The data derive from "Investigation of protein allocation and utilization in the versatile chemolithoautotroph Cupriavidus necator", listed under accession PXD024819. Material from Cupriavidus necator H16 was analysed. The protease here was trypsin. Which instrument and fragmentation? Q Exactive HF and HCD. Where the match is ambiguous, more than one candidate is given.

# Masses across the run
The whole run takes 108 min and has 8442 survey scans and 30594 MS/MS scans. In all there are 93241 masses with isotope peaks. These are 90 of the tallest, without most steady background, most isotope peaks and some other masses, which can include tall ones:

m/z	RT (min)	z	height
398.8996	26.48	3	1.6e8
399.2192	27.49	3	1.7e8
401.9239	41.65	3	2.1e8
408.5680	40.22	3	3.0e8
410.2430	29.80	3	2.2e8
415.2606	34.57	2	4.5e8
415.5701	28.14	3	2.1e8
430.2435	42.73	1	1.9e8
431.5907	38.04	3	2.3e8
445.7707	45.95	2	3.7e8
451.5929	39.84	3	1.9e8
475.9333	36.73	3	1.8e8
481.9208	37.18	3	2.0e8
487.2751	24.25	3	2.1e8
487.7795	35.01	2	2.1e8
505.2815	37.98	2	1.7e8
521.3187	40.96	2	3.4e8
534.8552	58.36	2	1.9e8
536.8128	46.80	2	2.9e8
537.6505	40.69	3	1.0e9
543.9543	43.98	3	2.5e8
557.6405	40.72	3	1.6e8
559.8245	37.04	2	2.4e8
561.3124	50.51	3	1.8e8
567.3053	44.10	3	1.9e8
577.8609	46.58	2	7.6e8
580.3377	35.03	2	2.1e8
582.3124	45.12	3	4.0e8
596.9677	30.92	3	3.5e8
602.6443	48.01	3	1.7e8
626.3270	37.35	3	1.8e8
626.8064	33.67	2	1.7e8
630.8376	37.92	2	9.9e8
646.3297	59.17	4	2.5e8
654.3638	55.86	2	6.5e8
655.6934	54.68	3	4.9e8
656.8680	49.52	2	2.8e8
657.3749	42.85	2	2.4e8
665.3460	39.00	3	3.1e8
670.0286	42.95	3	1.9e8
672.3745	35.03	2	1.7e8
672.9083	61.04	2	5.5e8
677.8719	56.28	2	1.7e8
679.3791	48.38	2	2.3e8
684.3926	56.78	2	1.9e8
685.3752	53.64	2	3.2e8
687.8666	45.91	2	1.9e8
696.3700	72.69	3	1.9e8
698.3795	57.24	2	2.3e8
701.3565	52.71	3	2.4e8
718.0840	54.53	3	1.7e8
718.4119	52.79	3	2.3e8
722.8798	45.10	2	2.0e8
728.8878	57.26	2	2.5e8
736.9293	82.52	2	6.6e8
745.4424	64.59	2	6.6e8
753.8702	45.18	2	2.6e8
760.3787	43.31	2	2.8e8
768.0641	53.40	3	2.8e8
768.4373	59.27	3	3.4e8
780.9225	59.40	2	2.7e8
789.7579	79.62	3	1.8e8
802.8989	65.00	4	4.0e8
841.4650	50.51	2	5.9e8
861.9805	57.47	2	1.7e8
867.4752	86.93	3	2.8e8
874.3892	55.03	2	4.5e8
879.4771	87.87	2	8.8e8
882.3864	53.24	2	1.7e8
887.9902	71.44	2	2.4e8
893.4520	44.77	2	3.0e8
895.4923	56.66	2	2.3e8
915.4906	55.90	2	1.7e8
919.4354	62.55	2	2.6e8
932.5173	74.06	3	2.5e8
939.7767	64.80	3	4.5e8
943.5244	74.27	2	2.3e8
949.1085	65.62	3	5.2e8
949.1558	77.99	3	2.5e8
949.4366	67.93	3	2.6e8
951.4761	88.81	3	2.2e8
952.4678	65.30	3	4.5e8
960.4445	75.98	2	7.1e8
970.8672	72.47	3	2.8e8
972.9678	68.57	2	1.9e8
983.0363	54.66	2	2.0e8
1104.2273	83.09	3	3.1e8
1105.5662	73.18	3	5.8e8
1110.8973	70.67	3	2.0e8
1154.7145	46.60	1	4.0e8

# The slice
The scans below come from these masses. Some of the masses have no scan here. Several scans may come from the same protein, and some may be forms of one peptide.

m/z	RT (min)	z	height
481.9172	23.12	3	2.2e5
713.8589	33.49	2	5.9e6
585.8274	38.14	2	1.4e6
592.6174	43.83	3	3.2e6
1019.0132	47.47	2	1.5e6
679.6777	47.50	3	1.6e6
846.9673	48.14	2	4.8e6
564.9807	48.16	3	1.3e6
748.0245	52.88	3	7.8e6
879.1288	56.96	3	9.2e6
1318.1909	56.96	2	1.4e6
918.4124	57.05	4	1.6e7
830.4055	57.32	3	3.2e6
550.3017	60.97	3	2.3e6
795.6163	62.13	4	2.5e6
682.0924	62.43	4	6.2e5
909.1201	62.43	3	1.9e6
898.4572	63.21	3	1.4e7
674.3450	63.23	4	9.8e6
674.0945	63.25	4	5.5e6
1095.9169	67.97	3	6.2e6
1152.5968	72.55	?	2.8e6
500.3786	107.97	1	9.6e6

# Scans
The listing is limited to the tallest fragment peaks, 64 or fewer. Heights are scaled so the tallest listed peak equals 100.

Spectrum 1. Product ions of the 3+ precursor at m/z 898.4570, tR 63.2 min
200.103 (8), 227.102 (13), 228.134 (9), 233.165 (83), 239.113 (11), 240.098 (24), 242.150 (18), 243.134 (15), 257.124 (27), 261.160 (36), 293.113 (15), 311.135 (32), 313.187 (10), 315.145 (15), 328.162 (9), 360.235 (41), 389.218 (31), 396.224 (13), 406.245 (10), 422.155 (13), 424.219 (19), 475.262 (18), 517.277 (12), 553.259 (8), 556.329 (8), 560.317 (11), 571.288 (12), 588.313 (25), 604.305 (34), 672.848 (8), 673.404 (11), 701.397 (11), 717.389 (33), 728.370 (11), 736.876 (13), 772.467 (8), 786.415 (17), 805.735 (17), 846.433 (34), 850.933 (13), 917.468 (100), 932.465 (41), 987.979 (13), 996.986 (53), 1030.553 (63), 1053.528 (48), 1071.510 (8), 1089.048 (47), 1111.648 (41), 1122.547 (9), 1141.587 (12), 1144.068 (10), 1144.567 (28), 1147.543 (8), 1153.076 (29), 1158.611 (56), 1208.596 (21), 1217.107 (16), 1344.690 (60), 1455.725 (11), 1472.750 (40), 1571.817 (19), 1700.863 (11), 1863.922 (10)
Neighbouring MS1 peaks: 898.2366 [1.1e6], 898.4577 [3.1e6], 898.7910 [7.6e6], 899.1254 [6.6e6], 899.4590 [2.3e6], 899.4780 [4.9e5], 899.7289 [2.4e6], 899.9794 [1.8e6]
Best match: FLQQAIEYEVQWQIAEIEDGRK
Match confidence: secure, 99%
Protein: Aspartyl/glutamyl-tRNA(Asn/Gln) amidotransferase subunit B (gatB, Q0KFG1)
Explained peaks:
y3	360.24
y4	475.26
y5	604.31
y6	717.39
y7	846.43
y8	917.47
y9	1030.55
y10	1158.61
y11	1344.69
y11++	672.85
y12	1472.75
y12++	736.88
y13	1571.82
y13++	786.42
y14	1700.86
y14++	850.93
y15	1863.92
y15++	932.47
y16++	996.99
y17++	1053.53
y18++	1089.05
y19++	1153.08
y20++	1217.11
b2	261.16
b3	389.22
b4	517.28
b5	588.31
b6	701.40
b9	1122.55
y10-NH3	1141.59
y12-NH3	1455.73
y12-NH3++	728.37
y16-H2O++	987.98
y19-H2O++	1144.07
y19-NH3++	1144.57
y20-NH3++	1208.60
b5-NH3	571.29
a2	233.17
a5	560.32
a6	673.40
int. QA	200.10
int. VQ	228.13
int. LQ	242.15
int. IE	243.13
int. QQ	257.12
int. EY	293.11
int. QAI	313.19
int. QW	315.15
int. QQA	328.16
int. EYE	422.16

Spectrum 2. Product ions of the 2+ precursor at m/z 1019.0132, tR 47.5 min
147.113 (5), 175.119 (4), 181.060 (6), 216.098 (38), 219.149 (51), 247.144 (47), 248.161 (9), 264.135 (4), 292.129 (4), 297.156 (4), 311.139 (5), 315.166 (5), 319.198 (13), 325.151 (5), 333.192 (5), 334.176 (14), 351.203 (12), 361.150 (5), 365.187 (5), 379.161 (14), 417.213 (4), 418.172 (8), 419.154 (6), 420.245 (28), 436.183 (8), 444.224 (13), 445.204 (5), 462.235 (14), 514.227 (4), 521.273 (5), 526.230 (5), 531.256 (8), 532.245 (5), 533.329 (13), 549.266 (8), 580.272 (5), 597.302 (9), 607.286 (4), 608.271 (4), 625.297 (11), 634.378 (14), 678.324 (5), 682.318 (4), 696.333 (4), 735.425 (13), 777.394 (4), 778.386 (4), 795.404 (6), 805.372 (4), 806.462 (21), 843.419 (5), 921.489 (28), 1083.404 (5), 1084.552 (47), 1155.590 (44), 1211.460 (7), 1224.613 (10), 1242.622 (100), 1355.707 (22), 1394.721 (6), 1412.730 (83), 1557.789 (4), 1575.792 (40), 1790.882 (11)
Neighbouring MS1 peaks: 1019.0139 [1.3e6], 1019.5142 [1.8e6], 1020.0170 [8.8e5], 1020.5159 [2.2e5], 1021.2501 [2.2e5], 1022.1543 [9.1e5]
Best match: FVSQYGLSAYDATTLTATK
Match confidence: secure, 99%
Protein: Aspartyl/glutamyl-tRNA(Asn/Gln) amidotransferase subunit B (gatB, Q0KFG1)
Explained peaks:
y1	147.11
y2	248.16
y3	319.20
y4	420.25
y5	533.33
y6	634.38
y7	735.43
y8	806.46
y9	921.49
y10	1084.55
y11	1155.59
y12	1242.62
y13	1355.71
y14	1412.73
y15	1575.79
y17	1790.88
b2	247.14
b3	334.18
b4	462.24
b5	625.30
b6	682.32
b7	795.40
y12-H2O	1224.61
y14-H2O	1394.72
y15-H2O	1557.79
y16-H2O++	843.42
b4-H2O	444.22
b4-NH3	445.20
b5-H2O	607.29
b5-NH3	608.27
b7-H2O	777.39
a2	219.15
a5	597.30
int. SQ	216.10
int. QY-CO	264.14
int. QY	292.13
int. VSQ-H2O	297.16
int. VSQ	315.17
int. SQY-H2O	361.15
int. SQY	379.16
int. SQYG	436.18

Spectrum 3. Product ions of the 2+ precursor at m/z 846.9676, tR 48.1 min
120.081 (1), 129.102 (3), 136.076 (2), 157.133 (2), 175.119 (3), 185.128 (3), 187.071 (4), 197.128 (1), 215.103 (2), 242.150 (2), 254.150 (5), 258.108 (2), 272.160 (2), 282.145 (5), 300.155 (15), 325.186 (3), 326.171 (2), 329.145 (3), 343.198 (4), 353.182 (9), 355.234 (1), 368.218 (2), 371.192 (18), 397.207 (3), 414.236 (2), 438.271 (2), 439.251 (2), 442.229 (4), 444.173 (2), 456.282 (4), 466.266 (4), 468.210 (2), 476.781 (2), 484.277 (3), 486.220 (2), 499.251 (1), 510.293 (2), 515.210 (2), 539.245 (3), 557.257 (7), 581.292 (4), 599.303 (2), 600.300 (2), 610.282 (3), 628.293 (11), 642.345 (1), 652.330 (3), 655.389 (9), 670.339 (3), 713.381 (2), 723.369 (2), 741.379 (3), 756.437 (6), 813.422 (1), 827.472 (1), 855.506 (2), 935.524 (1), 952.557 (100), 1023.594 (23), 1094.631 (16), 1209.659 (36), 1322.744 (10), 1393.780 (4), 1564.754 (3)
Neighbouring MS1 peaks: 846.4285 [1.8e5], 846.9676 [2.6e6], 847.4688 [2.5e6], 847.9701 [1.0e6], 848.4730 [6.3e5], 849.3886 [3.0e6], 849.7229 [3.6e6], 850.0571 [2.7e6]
Best match: EGIAIDAAPVTPAQLAR
Match confidence: secure, 99%
Protein: Aspartyl/glutamyl-tRNA(Asn/Gln) amidotransferase subunit B (gatB, Q0KFG1)
Explained peaks:
y1	175.12
y6	655.39
y7	756.44
y8	855.51
y9	952.56
y9++	476.78
y10	1023.59
y11	1094.63
y12	1209.66
y13	1322.74
y14	1393.78
b2	187.07
b3	300.16
b4	371.19
b5	484.28
b6	599.30
b7	670.34
b8	741.38
y9-NH3	935.52
b3-H2O	282.15
b4-H2O	353.18
b5-H2O	466.27
b6-H2O	581.29
b7-H2O	652.33
b8-H2O	723.37
a3	272.16
a4	343.20
a5	456.28
a7	642.35
a8	713.38
int. IA-CO	157.13
int. IA	185.13
int. PV	197.13
int. QL	242.15
int. DAA	258.11
int. GIAI	355.23

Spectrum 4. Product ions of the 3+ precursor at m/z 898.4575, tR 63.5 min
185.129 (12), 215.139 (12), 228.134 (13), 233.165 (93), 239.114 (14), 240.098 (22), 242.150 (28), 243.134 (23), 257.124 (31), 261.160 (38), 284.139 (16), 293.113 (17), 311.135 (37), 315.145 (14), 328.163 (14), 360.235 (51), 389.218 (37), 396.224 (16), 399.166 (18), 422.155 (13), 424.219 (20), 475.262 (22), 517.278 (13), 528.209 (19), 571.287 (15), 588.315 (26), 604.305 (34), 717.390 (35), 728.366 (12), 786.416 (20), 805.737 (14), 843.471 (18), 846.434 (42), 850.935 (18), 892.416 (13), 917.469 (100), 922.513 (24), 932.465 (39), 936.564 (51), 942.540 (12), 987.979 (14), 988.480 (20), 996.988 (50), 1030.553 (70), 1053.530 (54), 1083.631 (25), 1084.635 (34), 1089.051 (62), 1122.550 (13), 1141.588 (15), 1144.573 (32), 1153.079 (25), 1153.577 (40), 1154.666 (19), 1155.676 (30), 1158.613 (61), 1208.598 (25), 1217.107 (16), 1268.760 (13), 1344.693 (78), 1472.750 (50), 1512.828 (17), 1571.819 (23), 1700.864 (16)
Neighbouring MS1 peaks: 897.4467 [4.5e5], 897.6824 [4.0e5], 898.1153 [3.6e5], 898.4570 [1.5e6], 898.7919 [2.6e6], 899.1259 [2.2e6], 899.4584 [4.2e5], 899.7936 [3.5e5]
The same precursor as scan 1 and at about the same time. Recurring here: that scan's y14, y14++, y15++, y16++, y17++, y18++, y19++ and y20++.
Best match: FLQQAIEYEVQWQIAEIEDGRK
Match confidence: secure, 99%
Protein: Aspartyl/glutamyl-tRNA(Asn/Gln) amidotransferase subunit B (gatB, Q0KFG1)
Explained peaks:
y3	360.24
y4	475.26
y5	604.31
y6	717.39
y7	846.43
y8	917.47
y9	1030.55
y10	1158.61
y11	1344.69
y12	1472.75
y13	1571.82
y13++	786.42
y14	1700.86
y14++	850.94
y15++	932.47
y16++	996.99
y17++	1053.53
y18++	1089.05
y19++	1153.08
y20++	1217.11
b2	261.16
b3	389.22
b4	517.28
b5	588.32
b9	1122.55
y10-NH3	1141.59
y12-NH3++	728.37
y16-H2O++	987.98
y16-NH3++	988.48
y19-NH3++	1144.57
y20-NH3++	1208.60
b5-NH3	571.29
a2	233.17
int. AI	185.13
int. IE-CO	215.14
int. VQ	228.13
int. LQ	242.15
int. IE	243.13
int. QQ	257.12
int. EY	293.11
int. QW	315.15
int. QQA	328.16
int. EYE	422.16
y19++ iso1	1153.58

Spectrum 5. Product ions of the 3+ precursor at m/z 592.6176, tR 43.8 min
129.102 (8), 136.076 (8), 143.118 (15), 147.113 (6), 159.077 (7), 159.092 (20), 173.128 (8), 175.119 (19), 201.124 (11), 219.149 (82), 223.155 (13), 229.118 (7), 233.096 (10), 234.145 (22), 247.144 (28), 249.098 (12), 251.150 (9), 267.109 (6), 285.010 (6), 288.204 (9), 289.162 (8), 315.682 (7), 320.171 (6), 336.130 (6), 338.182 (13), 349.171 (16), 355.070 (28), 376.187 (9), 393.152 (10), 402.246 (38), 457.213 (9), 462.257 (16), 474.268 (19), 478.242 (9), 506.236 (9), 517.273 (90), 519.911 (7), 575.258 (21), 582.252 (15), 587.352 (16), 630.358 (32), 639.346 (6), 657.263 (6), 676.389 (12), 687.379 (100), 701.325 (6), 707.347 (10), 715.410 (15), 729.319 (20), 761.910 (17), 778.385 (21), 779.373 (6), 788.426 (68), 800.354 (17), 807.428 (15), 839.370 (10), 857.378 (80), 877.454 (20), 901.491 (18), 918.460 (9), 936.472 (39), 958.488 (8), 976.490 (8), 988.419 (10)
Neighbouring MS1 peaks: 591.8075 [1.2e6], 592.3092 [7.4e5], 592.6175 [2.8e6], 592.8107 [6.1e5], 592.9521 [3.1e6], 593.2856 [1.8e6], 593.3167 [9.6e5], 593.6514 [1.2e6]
Best match: SLHEDFAGMTGIDLNR
Match confidence: secure, 99%
Protein: Aspartyl/glutamyl-tRNA(Asn/Gln) amidotransferase subunit B (gatB, Q0KFG1)
Explained peaks:
y1	175.12
y2	289.16
y3	402.25
y4	517.27
y5	630.36
y5++	315.68
y6	687.38
y7	788.43
y9	976.49
b2	201.12
b3	338.18
b5	582.25
b6	729.32
b7	800.35
b8	857.38
b9	988.42
b3-H2O	320.17
b8-H2O	839.37
a2	173.13
a6	701.33
int. TG	159.08
int. ID	229.12
int. MT	233.10
int. HE-H2O	249.10
int. HE	267.11
Likely co-fragmented peptide: HLQAAGEAVWQIGEIR, charge 3, m/z 593.32; its peaks: b2 251.15, y2 288.20, y4 474.27, y5 587.35, b7 707.35, y6 715.41, b8 778.39, b9 877.45, y7 901.49

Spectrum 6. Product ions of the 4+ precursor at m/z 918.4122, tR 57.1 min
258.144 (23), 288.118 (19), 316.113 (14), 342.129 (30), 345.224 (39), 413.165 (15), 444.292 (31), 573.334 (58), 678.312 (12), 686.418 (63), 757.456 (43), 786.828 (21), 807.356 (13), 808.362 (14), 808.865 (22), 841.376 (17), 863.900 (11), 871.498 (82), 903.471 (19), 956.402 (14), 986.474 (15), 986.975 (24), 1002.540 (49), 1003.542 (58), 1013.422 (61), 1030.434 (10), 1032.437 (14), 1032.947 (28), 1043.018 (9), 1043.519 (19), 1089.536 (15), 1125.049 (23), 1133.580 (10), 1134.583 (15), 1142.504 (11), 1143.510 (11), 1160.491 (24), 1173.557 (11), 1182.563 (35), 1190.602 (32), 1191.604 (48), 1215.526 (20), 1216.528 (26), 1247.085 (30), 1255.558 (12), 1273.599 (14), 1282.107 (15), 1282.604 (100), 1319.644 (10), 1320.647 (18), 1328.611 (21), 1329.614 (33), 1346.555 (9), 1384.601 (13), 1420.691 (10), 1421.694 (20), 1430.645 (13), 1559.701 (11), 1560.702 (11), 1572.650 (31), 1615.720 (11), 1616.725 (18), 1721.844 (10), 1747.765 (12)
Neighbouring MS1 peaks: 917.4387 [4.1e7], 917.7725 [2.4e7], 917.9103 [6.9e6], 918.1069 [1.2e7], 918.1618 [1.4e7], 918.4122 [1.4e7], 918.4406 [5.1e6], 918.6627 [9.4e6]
Best match: not identified

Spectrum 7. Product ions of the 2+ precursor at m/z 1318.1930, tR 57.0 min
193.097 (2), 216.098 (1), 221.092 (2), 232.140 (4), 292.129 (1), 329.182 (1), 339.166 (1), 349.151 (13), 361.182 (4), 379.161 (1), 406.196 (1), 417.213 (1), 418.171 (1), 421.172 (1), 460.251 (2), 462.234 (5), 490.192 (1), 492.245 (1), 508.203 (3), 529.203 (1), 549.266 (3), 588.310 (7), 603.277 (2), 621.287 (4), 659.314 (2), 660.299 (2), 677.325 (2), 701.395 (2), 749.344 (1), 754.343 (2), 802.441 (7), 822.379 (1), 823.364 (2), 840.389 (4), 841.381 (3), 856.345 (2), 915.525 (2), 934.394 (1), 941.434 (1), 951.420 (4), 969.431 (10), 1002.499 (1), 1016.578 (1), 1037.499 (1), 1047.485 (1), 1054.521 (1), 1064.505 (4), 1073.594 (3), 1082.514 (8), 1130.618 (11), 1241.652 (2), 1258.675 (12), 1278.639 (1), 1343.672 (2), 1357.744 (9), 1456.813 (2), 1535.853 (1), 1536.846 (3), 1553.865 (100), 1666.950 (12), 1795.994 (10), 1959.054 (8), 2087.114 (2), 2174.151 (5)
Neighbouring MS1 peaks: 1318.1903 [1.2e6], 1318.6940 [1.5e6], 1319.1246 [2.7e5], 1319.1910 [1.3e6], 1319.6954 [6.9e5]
Best match: GYQISQYEIPVVQGGTITIQVEGR
Match confidence: secure, 99%
Protein: Aspartyl/glutamyl-tRNA(Asn/Gln) amidotransferase subunit B (gatB, Q0KFG1)
Explained peaks:
y2	232.14
y3	361.18
y4	460.25
y5	588.31
y6	701.40
y7	802.44
y8	915.53
y9	1016.58
y10	1073.59
y11	1130.62
y12	1258.68
y13	1357.74
y14	1456.81
y15	1553.87
y16	1666.95
y17	1795.99
y18	1959.05
y19	2087.11
y20	2174.15
b2	221.09
b3	349.15
b4	462.23
b5	549.27
b6	677.33
b7	840.39
b8	969.43
b9	1082.51
b11	1278.64
y12-NH3	1241.65
y15-H2O	1535.85
y15-NH3	1536.85
b6-H2O	659.31
b6-NH3	660.30
b7-H2O	822.38
b7-NH3	823.36
b8-H2O	951.42
b9-H2O	1064.51
a2	193.10
a8	941.43
a9	1054.52
int. SQ	216.10
int. YQ	292.13
int. QIS	329.18
int. SQY	379.16
int. YEI	406.20
int. QYE	421.17
int. YQIS	492.25
int. SQYE	508.20

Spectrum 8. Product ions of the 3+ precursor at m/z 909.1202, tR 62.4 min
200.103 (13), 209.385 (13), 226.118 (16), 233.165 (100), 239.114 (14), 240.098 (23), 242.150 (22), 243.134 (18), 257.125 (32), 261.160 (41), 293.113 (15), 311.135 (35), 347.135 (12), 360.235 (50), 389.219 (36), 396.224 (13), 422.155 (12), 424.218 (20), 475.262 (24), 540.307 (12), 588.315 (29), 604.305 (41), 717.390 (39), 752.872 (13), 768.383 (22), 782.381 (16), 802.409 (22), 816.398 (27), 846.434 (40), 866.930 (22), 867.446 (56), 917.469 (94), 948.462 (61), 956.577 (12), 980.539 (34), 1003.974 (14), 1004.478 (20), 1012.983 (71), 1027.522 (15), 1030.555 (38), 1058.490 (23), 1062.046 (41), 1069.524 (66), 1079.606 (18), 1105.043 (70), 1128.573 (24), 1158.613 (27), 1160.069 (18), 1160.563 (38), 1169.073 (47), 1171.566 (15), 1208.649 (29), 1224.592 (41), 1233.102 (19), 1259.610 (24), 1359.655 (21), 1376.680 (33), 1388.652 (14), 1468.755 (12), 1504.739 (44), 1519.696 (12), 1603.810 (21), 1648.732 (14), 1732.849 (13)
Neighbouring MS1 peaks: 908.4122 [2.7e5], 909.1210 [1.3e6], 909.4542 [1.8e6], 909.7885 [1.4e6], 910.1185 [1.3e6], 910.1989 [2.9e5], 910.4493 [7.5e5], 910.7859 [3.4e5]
Compared with scan 4, the neutral mass is about 31.99 Da heavier. Recurring here: scan 4's y3, y4, y5, y6, y7, y8, y9 and y10. Moved by the same mass, divided by the ion's charge: that scan's y11 to 1376.68, y12 to 1504.74, y13 to 1603.81, y13++ to 802.41, y14 to 1732.85.
Best match: FLQQAIEYEVQW(diox)QIAEIEDGRK
Match confidence: probable, 90%
Protein: Aspartyl/glutamyl-tRNA(Asn/Gln) amidotransferase subunit B (gatB, Q0KFG1)
Explained peaks:
y3	360.24
y4	475.26
y5	604.31
y6	717.39
y7	846.43
y8	917.47
y9	1030.56
y10	1158.61
y11	1376.68
y12	1504.74
y12++	752.87
y13	1603.81
y13++	802.41
y14	1732.85
y14++	866.93
y15++	948.46
y16++	1012.98
y17++	1069.52
y18++	1105.04
y19++	1169.07
y20++	1233.10
b2	261.16
b3	389.22
b5	588.32
y11-NH3	1359.66
y16-H2O++	1003.97
y16-NH3++	1004.48
y19-H2O++	1160.07
y19-NH3++	1160.56
y20-NH3++	1224.59
a2	233.17
int. QA	200.10
int. LQ	242.15
int. IE	243.13
int. QQ	257.13
int. EY	293.11
int. QW(diox)	347.14
int. EYE	422.16

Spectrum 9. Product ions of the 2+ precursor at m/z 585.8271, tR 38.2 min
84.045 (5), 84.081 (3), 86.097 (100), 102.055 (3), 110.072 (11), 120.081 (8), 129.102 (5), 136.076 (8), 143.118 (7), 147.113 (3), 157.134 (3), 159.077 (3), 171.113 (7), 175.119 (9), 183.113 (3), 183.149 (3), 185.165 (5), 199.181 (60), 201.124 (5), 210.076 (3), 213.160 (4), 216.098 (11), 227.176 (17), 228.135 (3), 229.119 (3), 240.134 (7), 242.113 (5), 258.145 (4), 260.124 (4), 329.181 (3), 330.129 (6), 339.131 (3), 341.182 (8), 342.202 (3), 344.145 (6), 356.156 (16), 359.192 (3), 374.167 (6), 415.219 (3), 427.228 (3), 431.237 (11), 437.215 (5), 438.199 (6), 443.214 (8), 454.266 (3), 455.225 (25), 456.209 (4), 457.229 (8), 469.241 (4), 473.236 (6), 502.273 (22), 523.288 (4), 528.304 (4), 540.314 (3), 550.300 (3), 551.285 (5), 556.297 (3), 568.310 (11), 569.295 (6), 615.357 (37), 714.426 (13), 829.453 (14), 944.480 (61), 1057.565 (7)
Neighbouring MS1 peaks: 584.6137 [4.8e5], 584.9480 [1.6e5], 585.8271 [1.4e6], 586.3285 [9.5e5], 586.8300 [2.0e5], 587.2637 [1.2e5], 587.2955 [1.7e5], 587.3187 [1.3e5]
Best match: IIDDVLAANAR
Match confidence: secure, 99%
Protein: Aspartyl/glutamyl-tRNA(Asn/Gln) amidotransferase subunit B (gatB, Q0KFG1)
Explained peaks:
y1	175.12
y4	431.24
y5	502.27
y6	615.36
y7	714.43
y8	829.45
y9	944.48
y10	1057.57
b2	227.18
b3	342.20
b4	457.23
b5	556.30
a2	199.18
a5	528.30
int. VL-CO	185.17
int. ID-CO	201.12
int. VL	213.16
int. ID	229.12
int. DDV	330.13
int. IDD	344.15
int. IDDV	443.21
L/I immonium	86.10

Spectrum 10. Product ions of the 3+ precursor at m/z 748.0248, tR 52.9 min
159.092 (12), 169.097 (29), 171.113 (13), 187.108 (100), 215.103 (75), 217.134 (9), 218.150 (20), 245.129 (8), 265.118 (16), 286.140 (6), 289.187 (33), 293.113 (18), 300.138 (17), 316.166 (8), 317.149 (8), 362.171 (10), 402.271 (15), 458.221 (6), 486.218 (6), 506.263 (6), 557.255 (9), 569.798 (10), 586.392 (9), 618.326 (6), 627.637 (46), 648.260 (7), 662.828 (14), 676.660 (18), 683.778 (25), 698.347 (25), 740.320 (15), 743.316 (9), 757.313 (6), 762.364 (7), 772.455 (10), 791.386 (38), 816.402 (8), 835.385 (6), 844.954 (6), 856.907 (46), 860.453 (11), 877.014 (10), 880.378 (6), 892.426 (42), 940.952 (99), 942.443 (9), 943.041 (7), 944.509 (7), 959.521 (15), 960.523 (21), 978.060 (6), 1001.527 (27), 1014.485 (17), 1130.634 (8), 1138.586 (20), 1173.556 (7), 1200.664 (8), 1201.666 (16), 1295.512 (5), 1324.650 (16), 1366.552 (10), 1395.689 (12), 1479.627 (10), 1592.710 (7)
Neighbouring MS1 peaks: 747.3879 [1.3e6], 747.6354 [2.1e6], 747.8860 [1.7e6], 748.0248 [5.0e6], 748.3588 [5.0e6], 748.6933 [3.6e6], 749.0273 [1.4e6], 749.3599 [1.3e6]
Best match: DVFPAMWAGEHGGDADAIIAAK
Match confidence: secure, 99%
Protein: Aspartyl/glutamyl-tRNA(Asn/Gln) amidotransferase subunit B (gatB, Q0KFG1)
Explained peaks:
y2	218.15
y3	289.19
y4	402.27
y6	586.39
y8	772.46
y10	944.51
y11	1001.53
y12	1138.59
y12++	569.80
y14	1324.65
y14++	662.83
y15	1395.69
y15++	698.35
y16++	791.39
y17++	856.91
y18++	892.43
y19++	940.95
y19+++	627.64
y20++	1014.49
y20+++	676.66
b2	215.10
b3	362.17
a2	187.11
int. PA	169.10
int. FP-CO	217.13
int. FP	245.13
int. PAM	300.14
int. FPA	316.17
int. PAMW	486.22
int. PAMWA	557.26
W immonium	159.09
Likely co-fragmented peptide: YEAGIVLEGWEVK, charge 2, m/z 746.89; its peaks: b2 293.11, y5 618.33, y7 860.45, y8 959.52, y11 1200.66

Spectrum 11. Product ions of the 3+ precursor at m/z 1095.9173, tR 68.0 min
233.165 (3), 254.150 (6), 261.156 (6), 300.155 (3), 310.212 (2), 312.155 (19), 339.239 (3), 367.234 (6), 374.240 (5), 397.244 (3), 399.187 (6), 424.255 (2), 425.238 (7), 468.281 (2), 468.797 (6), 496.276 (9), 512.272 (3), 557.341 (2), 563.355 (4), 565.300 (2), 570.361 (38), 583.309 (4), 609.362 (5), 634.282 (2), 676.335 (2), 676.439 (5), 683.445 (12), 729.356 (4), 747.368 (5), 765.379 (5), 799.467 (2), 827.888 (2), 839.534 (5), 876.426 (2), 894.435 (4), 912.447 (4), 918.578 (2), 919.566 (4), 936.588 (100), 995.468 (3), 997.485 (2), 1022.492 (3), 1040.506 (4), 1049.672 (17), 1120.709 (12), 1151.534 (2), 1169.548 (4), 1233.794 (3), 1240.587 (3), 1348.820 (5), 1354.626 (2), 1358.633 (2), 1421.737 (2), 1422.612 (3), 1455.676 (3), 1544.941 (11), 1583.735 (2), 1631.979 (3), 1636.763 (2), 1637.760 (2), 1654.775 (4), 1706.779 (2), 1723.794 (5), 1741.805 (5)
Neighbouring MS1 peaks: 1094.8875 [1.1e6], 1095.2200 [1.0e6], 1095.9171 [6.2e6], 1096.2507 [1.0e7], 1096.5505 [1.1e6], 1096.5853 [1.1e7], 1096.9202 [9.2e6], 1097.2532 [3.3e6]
Best match: IFSGTSTAFGAEANTQASPVDLALPGVLPVLNK
Match confidence: secure, 99%
Protein: Aspartyl/glutamyl-tRNA(Asn/Gln) amidotransferase subunit B (gatB, Q0KFG1)
Explained peaks:
y3	374.24
y5	570.36
y6	683.45
y8	839.53
y9	936.59
y9++	468.80
y10	1049.67
y11	1120.71
y12	1233.79
y13	1348.82
y15	1544.94
y16	1631.98
b2	261.16
b8	765.38
b9	912.45
b11	1040.51
b12	1169.55
b13	1240.59
b14	1354.63
b15	1455.68
b16	1583.74
b17	1654.78
b18	1741.81
y9-NH3	919.57
b7-H2O	676.34
b8-H2O	747.37
b9-H2O	894.44
b11-H2O	1022.49
b12-H2O	1151.53
b17-H2O	1636.76
b18-H2O	1723.79
a2	233.17
int. PGV	254.15
int. DLA	300.16
int. VLP	310.21
int. PVD	312.16
int. LPGV	367.23
int. SPVD	399.19
int. PVLN	424.26
int. PVDL	425.24
int. PVDLA	496.28
int. PGVLPV	563.36
int. PVDLAL	609.36
b17-H2O iso1	1637.76

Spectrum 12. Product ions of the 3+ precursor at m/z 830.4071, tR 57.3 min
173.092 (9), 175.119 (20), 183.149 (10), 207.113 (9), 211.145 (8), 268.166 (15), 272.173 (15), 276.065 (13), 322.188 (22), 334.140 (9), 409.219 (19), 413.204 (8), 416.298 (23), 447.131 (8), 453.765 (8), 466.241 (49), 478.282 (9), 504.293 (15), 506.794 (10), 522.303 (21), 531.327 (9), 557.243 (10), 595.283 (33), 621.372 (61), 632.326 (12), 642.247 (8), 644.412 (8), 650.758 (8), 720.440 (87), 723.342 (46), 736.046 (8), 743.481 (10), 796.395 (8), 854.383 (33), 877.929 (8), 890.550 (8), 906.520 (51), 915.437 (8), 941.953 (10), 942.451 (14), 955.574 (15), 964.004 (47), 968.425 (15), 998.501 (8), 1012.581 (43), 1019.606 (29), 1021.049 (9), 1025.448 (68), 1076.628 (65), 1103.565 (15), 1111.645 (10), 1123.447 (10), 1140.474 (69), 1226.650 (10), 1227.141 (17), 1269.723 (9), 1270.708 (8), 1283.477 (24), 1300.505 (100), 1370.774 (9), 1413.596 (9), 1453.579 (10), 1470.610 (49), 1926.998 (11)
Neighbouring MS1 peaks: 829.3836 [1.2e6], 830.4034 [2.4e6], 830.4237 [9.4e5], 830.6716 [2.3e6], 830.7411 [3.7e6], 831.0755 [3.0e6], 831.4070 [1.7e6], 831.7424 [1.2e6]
Best match: ALHSLVVWLGIC(cam)DGNMQEGSFR
Match confidence: secure, 99%
Protein: Aspartyl/glutamyl-tRNA(Asn/Gln) amidotransferase subunit B (gatB, Q0KFG1)
Explained peaks:
y1	175.12
y4	466.24
y5	595.28
y6	723.34
y7	854.38
y8	968.43
y9	1025.45
y10	1140.47
y11	1300.51
y11++	650.76
y12	1413.60
y13	1470.61
b3	322.19
b4	409.22
b5	522.30
b6	621.37
b7	720.44
b8	906.52
b8++	453.77
b9	1019.61
b10	1076.63
y10-NH3	1123.45
y11-NH3	1283.48
y11-NH3++	642.25
y13-NH3	1453.58
b5-H2O	504.29
int. C(cam)D	276.07
int. C(cam)DGN	447.13

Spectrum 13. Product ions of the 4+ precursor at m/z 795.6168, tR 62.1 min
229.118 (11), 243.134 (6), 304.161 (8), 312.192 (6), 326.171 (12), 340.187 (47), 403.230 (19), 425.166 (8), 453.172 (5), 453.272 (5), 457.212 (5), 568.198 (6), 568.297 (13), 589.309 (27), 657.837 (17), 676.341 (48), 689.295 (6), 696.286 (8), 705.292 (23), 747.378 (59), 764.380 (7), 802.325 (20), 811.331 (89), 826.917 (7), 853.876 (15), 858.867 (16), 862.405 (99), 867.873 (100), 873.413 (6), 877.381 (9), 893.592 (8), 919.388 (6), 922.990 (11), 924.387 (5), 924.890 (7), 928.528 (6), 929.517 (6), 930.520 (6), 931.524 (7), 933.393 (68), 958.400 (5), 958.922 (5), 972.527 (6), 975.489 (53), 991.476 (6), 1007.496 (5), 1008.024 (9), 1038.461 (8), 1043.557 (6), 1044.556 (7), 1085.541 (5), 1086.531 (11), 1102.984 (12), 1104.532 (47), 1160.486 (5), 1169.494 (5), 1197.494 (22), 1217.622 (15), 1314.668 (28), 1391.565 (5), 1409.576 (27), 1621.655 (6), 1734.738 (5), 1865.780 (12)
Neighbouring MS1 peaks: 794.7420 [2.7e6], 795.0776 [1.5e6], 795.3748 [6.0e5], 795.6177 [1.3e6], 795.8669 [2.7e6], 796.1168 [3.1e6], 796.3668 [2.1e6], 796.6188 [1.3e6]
Best match: EDAHDYRYFPDPDLMPLEIDASWVER
Match confidence: secure, 99%
Protein: Aspartyl/glutamyl-tRNA(Asn/Gln) amidotransferase subunit B (gatB, Q0KFG1)
Explained peaks:
y2	304.16
y3	403.23
y4	589.31
y5	676.34
y6	747.38
y7	862.41
y8	975.49
y9	1104.53
y10	1217.62
y11	1314.67
y11++	657.84
b4	453.17
b5	568.20
b9	1197.49
b11	1409.58
b11++	705.29
b13	1621.66
b13++	811.33
b14	1734.74
b14++	867.87
b15	1865.78
b15++	933.39
b17++	1038.46
b18++	1102.98
y9-H2O	1086.53
b11-H2O	1391.57
b11-H2O++	696.29
b13-H2O++	802.33
b14-H2O++	858.87
b15-H2O++	924.39
a9	1169.49
int. DL	229.12
int. LE	243.13
int. PDL	326.17
int. PLE	340.19
int. PDPD	425.17
int. PLEI	453.27
int. PDLM	457.21
int. PLEID	568.30
b15-H2O++ iso1	924.89

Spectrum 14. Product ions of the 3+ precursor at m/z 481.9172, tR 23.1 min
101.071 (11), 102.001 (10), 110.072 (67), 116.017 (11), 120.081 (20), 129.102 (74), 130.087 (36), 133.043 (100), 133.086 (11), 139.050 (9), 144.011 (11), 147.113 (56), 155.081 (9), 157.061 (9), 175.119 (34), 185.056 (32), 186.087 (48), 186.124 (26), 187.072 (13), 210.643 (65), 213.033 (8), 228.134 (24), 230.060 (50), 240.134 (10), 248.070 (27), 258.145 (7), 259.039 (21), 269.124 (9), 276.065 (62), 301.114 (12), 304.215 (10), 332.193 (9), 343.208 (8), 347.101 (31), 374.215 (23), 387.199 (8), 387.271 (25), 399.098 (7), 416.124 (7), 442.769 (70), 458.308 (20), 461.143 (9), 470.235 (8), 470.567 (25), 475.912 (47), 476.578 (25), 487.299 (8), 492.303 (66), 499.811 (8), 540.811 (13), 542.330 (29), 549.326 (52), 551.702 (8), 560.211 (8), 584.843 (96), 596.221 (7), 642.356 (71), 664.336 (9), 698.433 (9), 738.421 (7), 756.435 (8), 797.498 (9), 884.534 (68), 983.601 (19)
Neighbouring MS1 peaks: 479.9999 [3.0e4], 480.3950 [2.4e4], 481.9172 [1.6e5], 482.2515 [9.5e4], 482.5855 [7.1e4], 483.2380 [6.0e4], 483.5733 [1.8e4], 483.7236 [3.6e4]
Best match: C(cam)DANVSVRPLGQK
Match confidence: secure, 99%
Protein: Aspartyl/glutamyl-tRNA(Asn/Gln) amidotransferase subunit B (gatB, Q0KFG1)
Explained peaks:
y1	147.11
y3	332.19
y5	542.33
y6	698.43
y7	797.50
y8	884.53
y8++	442.77
y9	983.60
y9++	492.30
y10++	549.33
y11++	584.84
y12++	642.36
b2	276.07
b3	347.10
b4	461.14
b5	560.21
y1-H2O	129.10
y1-NH3	130.09
y2-NH3	258.15
y10-NH3++	540.81
a1	133.04
a2	248.07
precursor-H2O+++	475.91
int. AN	186.09
int. DA	187.07
int. DAN	301.11
int. SVR	343.21
Q immonium	101.07

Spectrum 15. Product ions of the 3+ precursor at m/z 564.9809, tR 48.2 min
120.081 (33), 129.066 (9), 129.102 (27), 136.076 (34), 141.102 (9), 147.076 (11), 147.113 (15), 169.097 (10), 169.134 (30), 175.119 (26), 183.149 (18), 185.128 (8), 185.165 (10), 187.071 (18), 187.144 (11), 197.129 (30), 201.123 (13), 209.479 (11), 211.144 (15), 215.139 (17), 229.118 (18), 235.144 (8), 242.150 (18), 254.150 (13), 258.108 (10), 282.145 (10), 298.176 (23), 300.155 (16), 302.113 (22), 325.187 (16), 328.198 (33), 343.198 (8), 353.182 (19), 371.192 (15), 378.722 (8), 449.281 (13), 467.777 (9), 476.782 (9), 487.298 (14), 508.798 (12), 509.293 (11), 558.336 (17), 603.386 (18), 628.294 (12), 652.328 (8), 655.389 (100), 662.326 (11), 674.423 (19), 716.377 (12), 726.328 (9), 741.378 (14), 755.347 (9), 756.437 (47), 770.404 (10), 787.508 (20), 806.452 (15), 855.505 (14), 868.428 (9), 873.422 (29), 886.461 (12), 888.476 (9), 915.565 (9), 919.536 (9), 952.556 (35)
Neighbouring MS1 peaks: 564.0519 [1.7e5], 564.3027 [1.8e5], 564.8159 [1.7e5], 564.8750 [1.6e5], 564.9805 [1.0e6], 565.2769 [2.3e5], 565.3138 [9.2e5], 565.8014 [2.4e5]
Same neutral mass as scan 3, in a different charge state and at about the same time. Recurring here: scan 3's b4, b8, y1, y6, y7, y8, y9 and y9++.
Best match: EGIAIDAAPVTPAQLAR
Match confidence: secure, 99%
Protein: Aspartyl/glutamyl-tRNA(Asn/Gln) amidotransferase subunit B (gatB, Q0KFG1)
Explained peaks:
y1	175.12
y4	487.30
y5	558.34
y6	655.39
y6++	328.20
y7	756.44
y7++	378.72
y8	855.51
y9	952.56
y9++	476.78
b2	187.07
b3	300.16
b4	371.19
b8	741.38
y9-H2O++	467.78
b3-H2O	282.15
b4-H2O	353.18
b7-H2O	652.33
int. GIA	242.15
int. DAA	258.11
int. PVT	298.18
Likely co-fragmented peptide: LTQLAPIFVK, charge 2, m/z 565.35; its peaks: y1 147.11, b2 215.14, b3 343.20, y5 603.39, y6 674.42, y7 787.51, y8 915.57

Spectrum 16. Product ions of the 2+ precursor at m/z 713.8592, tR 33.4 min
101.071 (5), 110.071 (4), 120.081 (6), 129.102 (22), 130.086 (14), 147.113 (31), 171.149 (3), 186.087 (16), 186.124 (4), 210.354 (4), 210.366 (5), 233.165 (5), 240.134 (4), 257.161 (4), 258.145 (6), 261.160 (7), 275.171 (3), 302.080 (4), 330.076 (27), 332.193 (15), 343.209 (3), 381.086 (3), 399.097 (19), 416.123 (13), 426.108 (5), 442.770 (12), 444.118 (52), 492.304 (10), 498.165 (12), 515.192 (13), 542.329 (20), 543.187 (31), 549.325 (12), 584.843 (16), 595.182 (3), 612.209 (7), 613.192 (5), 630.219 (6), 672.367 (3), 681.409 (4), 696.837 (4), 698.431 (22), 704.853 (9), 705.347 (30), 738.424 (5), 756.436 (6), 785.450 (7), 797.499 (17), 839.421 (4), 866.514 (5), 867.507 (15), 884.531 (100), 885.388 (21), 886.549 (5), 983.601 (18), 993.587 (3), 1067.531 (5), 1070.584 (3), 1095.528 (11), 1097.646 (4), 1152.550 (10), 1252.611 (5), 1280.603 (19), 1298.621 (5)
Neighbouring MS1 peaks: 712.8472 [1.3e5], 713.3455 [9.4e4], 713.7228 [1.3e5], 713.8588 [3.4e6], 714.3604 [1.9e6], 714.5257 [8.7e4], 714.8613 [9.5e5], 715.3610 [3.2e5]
Compared with scan 14, the neutral mass is about 17.03 Da lighter. Shared peaks include scan 14's y6, y7, y8, y8++, y9, y9++, y10++ and y11++. Shifted by that mass: scan 14's b3 to 330.08, b4 to 444.12, b5 to 543.19.
Best match: C(pyrocam)DANVSVRPLGQK
Match confidence: favoured, 75%
Protein: Aspartyl/glutamyl-tRNA(Asn/Gln) amidotransferase subunit B (gatB, Q0KFG1), if the peptide is right
Explained peaks:
y1	147.11
y2	275.17
y3	332.19
y5	542.33
y6	698.43
y7	797.50
y8	884.53
y8++	442.77
y9	983.60
y9++	492.30
y10	1097.65
y10++	549.33
y11++	584.84
b3	330.08
b4	444.12
b5	543.19
b6	630.22
b8	885.39
b10	1095.53
b11	1152.55
b12	1280.60
y1-H2O	129.10
y1-NH3	130.09
y2-H2O	257.16
y2-NH3	258.15
y6-NH3	681.41
y8-H2O	866.51
y8-NH3	867.51
b4-H2O	426.11
b6-H2O	612.21
b6-NH3	613.19
a3	302.08
a4	416.12
a5	515.19
a10	1067.53
a12	1252.61
precursor-H2O++	704.85
precursor-NH3++	705.35
int. AN	186.09
int. SVR	343.21
Q immonium	101.07

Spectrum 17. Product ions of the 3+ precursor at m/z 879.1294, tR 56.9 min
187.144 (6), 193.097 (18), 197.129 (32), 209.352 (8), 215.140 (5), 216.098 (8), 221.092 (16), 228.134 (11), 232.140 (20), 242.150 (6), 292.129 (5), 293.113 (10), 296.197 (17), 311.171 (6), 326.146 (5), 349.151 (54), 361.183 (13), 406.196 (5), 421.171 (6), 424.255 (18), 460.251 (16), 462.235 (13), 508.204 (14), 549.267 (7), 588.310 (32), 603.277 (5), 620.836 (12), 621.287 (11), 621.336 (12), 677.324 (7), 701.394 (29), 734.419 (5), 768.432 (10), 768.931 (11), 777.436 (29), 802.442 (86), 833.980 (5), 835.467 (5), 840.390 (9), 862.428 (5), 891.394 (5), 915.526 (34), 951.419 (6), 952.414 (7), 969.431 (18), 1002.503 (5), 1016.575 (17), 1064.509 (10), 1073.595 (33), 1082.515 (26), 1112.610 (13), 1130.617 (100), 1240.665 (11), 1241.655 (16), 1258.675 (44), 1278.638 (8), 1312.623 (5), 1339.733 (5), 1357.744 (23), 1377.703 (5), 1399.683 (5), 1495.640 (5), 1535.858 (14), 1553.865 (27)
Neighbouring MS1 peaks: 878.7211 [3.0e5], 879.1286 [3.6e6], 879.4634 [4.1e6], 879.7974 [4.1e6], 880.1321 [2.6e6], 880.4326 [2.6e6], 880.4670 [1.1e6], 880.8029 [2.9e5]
The same neutral mass as scan 7, in a different charge state and at about the same time. Recurring here: that scan's y7, y8, y9, y10, y11, y12, y13 and y15.
Best match: GYQISQYEIPVVQGGTITIQVEGR
Match confidence: secure, 99%
Protein: Aspartyl/glutamyl-tRNA(Asn/Gln) amidotransferase subunit B (gatB, Q0KFG1)
Explained peaks:
y2	232.14
y3	361.18
y4	460.25
y5	588.31
y6	701.39
y7	802.44
y8	915.53
y9	1016.58
y10	1073.60
y11	1130.62
y12	1258.68
y13	1357.74
y15	1553.87
y15++	777.44
y16++	833.98
b2	221.09
b3	349.15
b4	462.24
b5	549.27
b6	677.32
b7	840.39
b8	969.43
b9	1082.52
b11	1278.64
b12	1377.70
y11-H2O	1112.61
y12-H2O	1240.67
y12-NH3	1241.66
y12-H2O++	620.84
y13-H2O	1339.73
y15-H2O	1535.86
y15-H2O++	768.43
b8-H2O	951.42
b8-NH3	952.41
b9-H2O	1064.51
a2	193.10
int. TI-CO	187.14
int. PV	197.13
int. TI	215.14
int. SQ	216.10
int. VQ	228.13
int. QI	242.15
int. YQ	292.13
int. YE	293.11
int. PVV	296.20
int. YEI	406.20
int. QYE	421.17
int. PVVQ	424.26
int. SQYE	508.20
y12-H2O++ iso1	621.34
y15-H2O++ iso1	768.93

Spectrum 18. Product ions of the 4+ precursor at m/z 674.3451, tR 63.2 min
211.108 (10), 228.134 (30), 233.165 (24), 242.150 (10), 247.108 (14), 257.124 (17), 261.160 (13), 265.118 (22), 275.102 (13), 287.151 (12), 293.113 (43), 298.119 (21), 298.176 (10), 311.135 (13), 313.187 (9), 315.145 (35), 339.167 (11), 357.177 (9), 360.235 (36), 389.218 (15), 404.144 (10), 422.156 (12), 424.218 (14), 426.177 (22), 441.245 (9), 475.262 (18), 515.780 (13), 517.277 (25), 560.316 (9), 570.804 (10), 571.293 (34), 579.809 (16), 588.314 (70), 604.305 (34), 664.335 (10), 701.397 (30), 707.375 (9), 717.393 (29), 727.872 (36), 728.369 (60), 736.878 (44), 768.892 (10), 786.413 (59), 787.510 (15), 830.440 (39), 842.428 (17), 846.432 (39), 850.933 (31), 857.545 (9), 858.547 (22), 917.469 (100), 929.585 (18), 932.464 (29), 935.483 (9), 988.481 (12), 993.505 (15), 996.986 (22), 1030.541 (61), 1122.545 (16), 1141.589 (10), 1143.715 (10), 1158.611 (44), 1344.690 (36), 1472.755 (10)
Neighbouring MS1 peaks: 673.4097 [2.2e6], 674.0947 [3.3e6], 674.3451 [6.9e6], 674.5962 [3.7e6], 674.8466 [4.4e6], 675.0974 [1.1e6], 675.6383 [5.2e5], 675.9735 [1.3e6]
Best match: FLQQAIEYEVQWQIAEIEDGRK selected as M+1
Match confidence: secure, 99%
Protein: Aspartyl/glutamyl-tRNA(Asn/Gln) amidotransferase subunit B (gatB, Q0KFG1)
Explained peaks:
y3	360.24
y4	475.26
y5	604.31
y6	717.39
y7	846.43
y8	917.47
y9++	515.78
y10	1158.61
y10++	579.81
y11	1344.69
y12	1472.76
y12++	736.88
y13++	786.41
y14++	850.93
y15++	932.46
y16++	996.99
b2	261.16
b3	389.22
b4	517.28
b5	588.31
b6	701.40
b7	830.44
b8	993.51
b9	1122.55
y10-NH3	1141.59
y10-H2O++	570.80
y11-NH3++	664.34
y12-H2O++	727.87
y12-NH3++	728.37
y14-NH3++	842.43
y16-NH3++	988.48
b5-NH3	571.29
a2	233.17
a5	560.32
int. VQ	228.13
int. LQ	242.15
int. QQ	257.12
int. EY-CO	265.12
int. EY-H2O	275.10
int. QW-CO	287.15
int. EY	293.11
int. QAI	313.19
int. QW	315.15
int. EVQ-H2O	339.17
int. EVQ	357.18
int. EYE-H2O	404.14
int. EYE	422.16
int. LQQA	441.25

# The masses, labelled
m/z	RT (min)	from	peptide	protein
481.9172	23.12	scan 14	C(cam)DANVSVRPLGQK	gatB
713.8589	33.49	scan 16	C(pyrocam)DANVSVRPLGQK (uncertain)	gatB, if the peptide is right
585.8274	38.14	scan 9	IIDDVLAANAR	gatB
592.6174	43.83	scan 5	SLHEDFAGMTGIDLNR	gatB
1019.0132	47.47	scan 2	FVSQYGLSAYDATTLTATK	gatB
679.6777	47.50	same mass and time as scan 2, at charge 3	FVSQYGLSAYDATTLTATK	gatB
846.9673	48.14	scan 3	EGIAIDAAPVTPAQLAR	gatB
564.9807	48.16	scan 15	EGIAIDAAPVTPAQLAR	gatB
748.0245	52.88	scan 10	DVFPAMWAGEHGGDADAIIAAK	gatB
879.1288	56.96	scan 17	GYQISQYEIPVVQGGTITIQVEGR	gatB
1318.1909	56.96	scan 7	GYQISQYEIPVVQGGTITIQVEGR	gatB
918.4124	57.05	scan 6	unlabelled	-
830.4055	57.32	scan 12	ALHSLVVWLGIC(cam)DGNMQEGSFR	gatB
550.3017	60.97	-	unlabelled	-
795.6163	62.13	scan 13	EDAHDYRYFPDPDLMPLEIDASWVER	gatB
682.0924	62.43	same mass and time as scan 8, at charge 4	FLQQAIEYEVQW(diox)QIAEIEDGRK	gatB
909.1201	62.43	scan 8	FLQQAIEYEVQW(diox)QIAEIEDGRK	gatB
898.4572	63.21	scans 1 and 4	FLQQAIEYEVQWQIAEIEDGRK	gatB
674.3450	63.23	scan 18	FLQQAIEYEVQWQIAEIEDGRK selected as M+1	gatB
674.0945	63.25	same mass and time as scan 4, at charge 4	FLQQAIEYEVQWQIAEIEDGRK	gatB
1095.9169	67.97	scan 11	IFSGTSTAFGAEANTQASPVDLALPGVLPVLNK	gatB
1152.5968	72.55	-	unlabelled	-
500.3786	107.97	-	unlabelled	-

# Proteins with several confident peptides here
- Scans 1, 2, 3, 4, 5, 7, 8, 9, 10, 11, 12, 13, 14, 15, 17 and 18: 11 peptides of Aspartyl/glutamyl-tRNA(Asn/Gln) amidotransferase subunit B (gatB, Q0KFG1). These scans cover residues 21-53, 89-112, 135-150, 176-210, 226-247, 269-294, 310-328, 364-380, 398-419 and 433-443 of its 485 residues. Scan 16 may belong here too.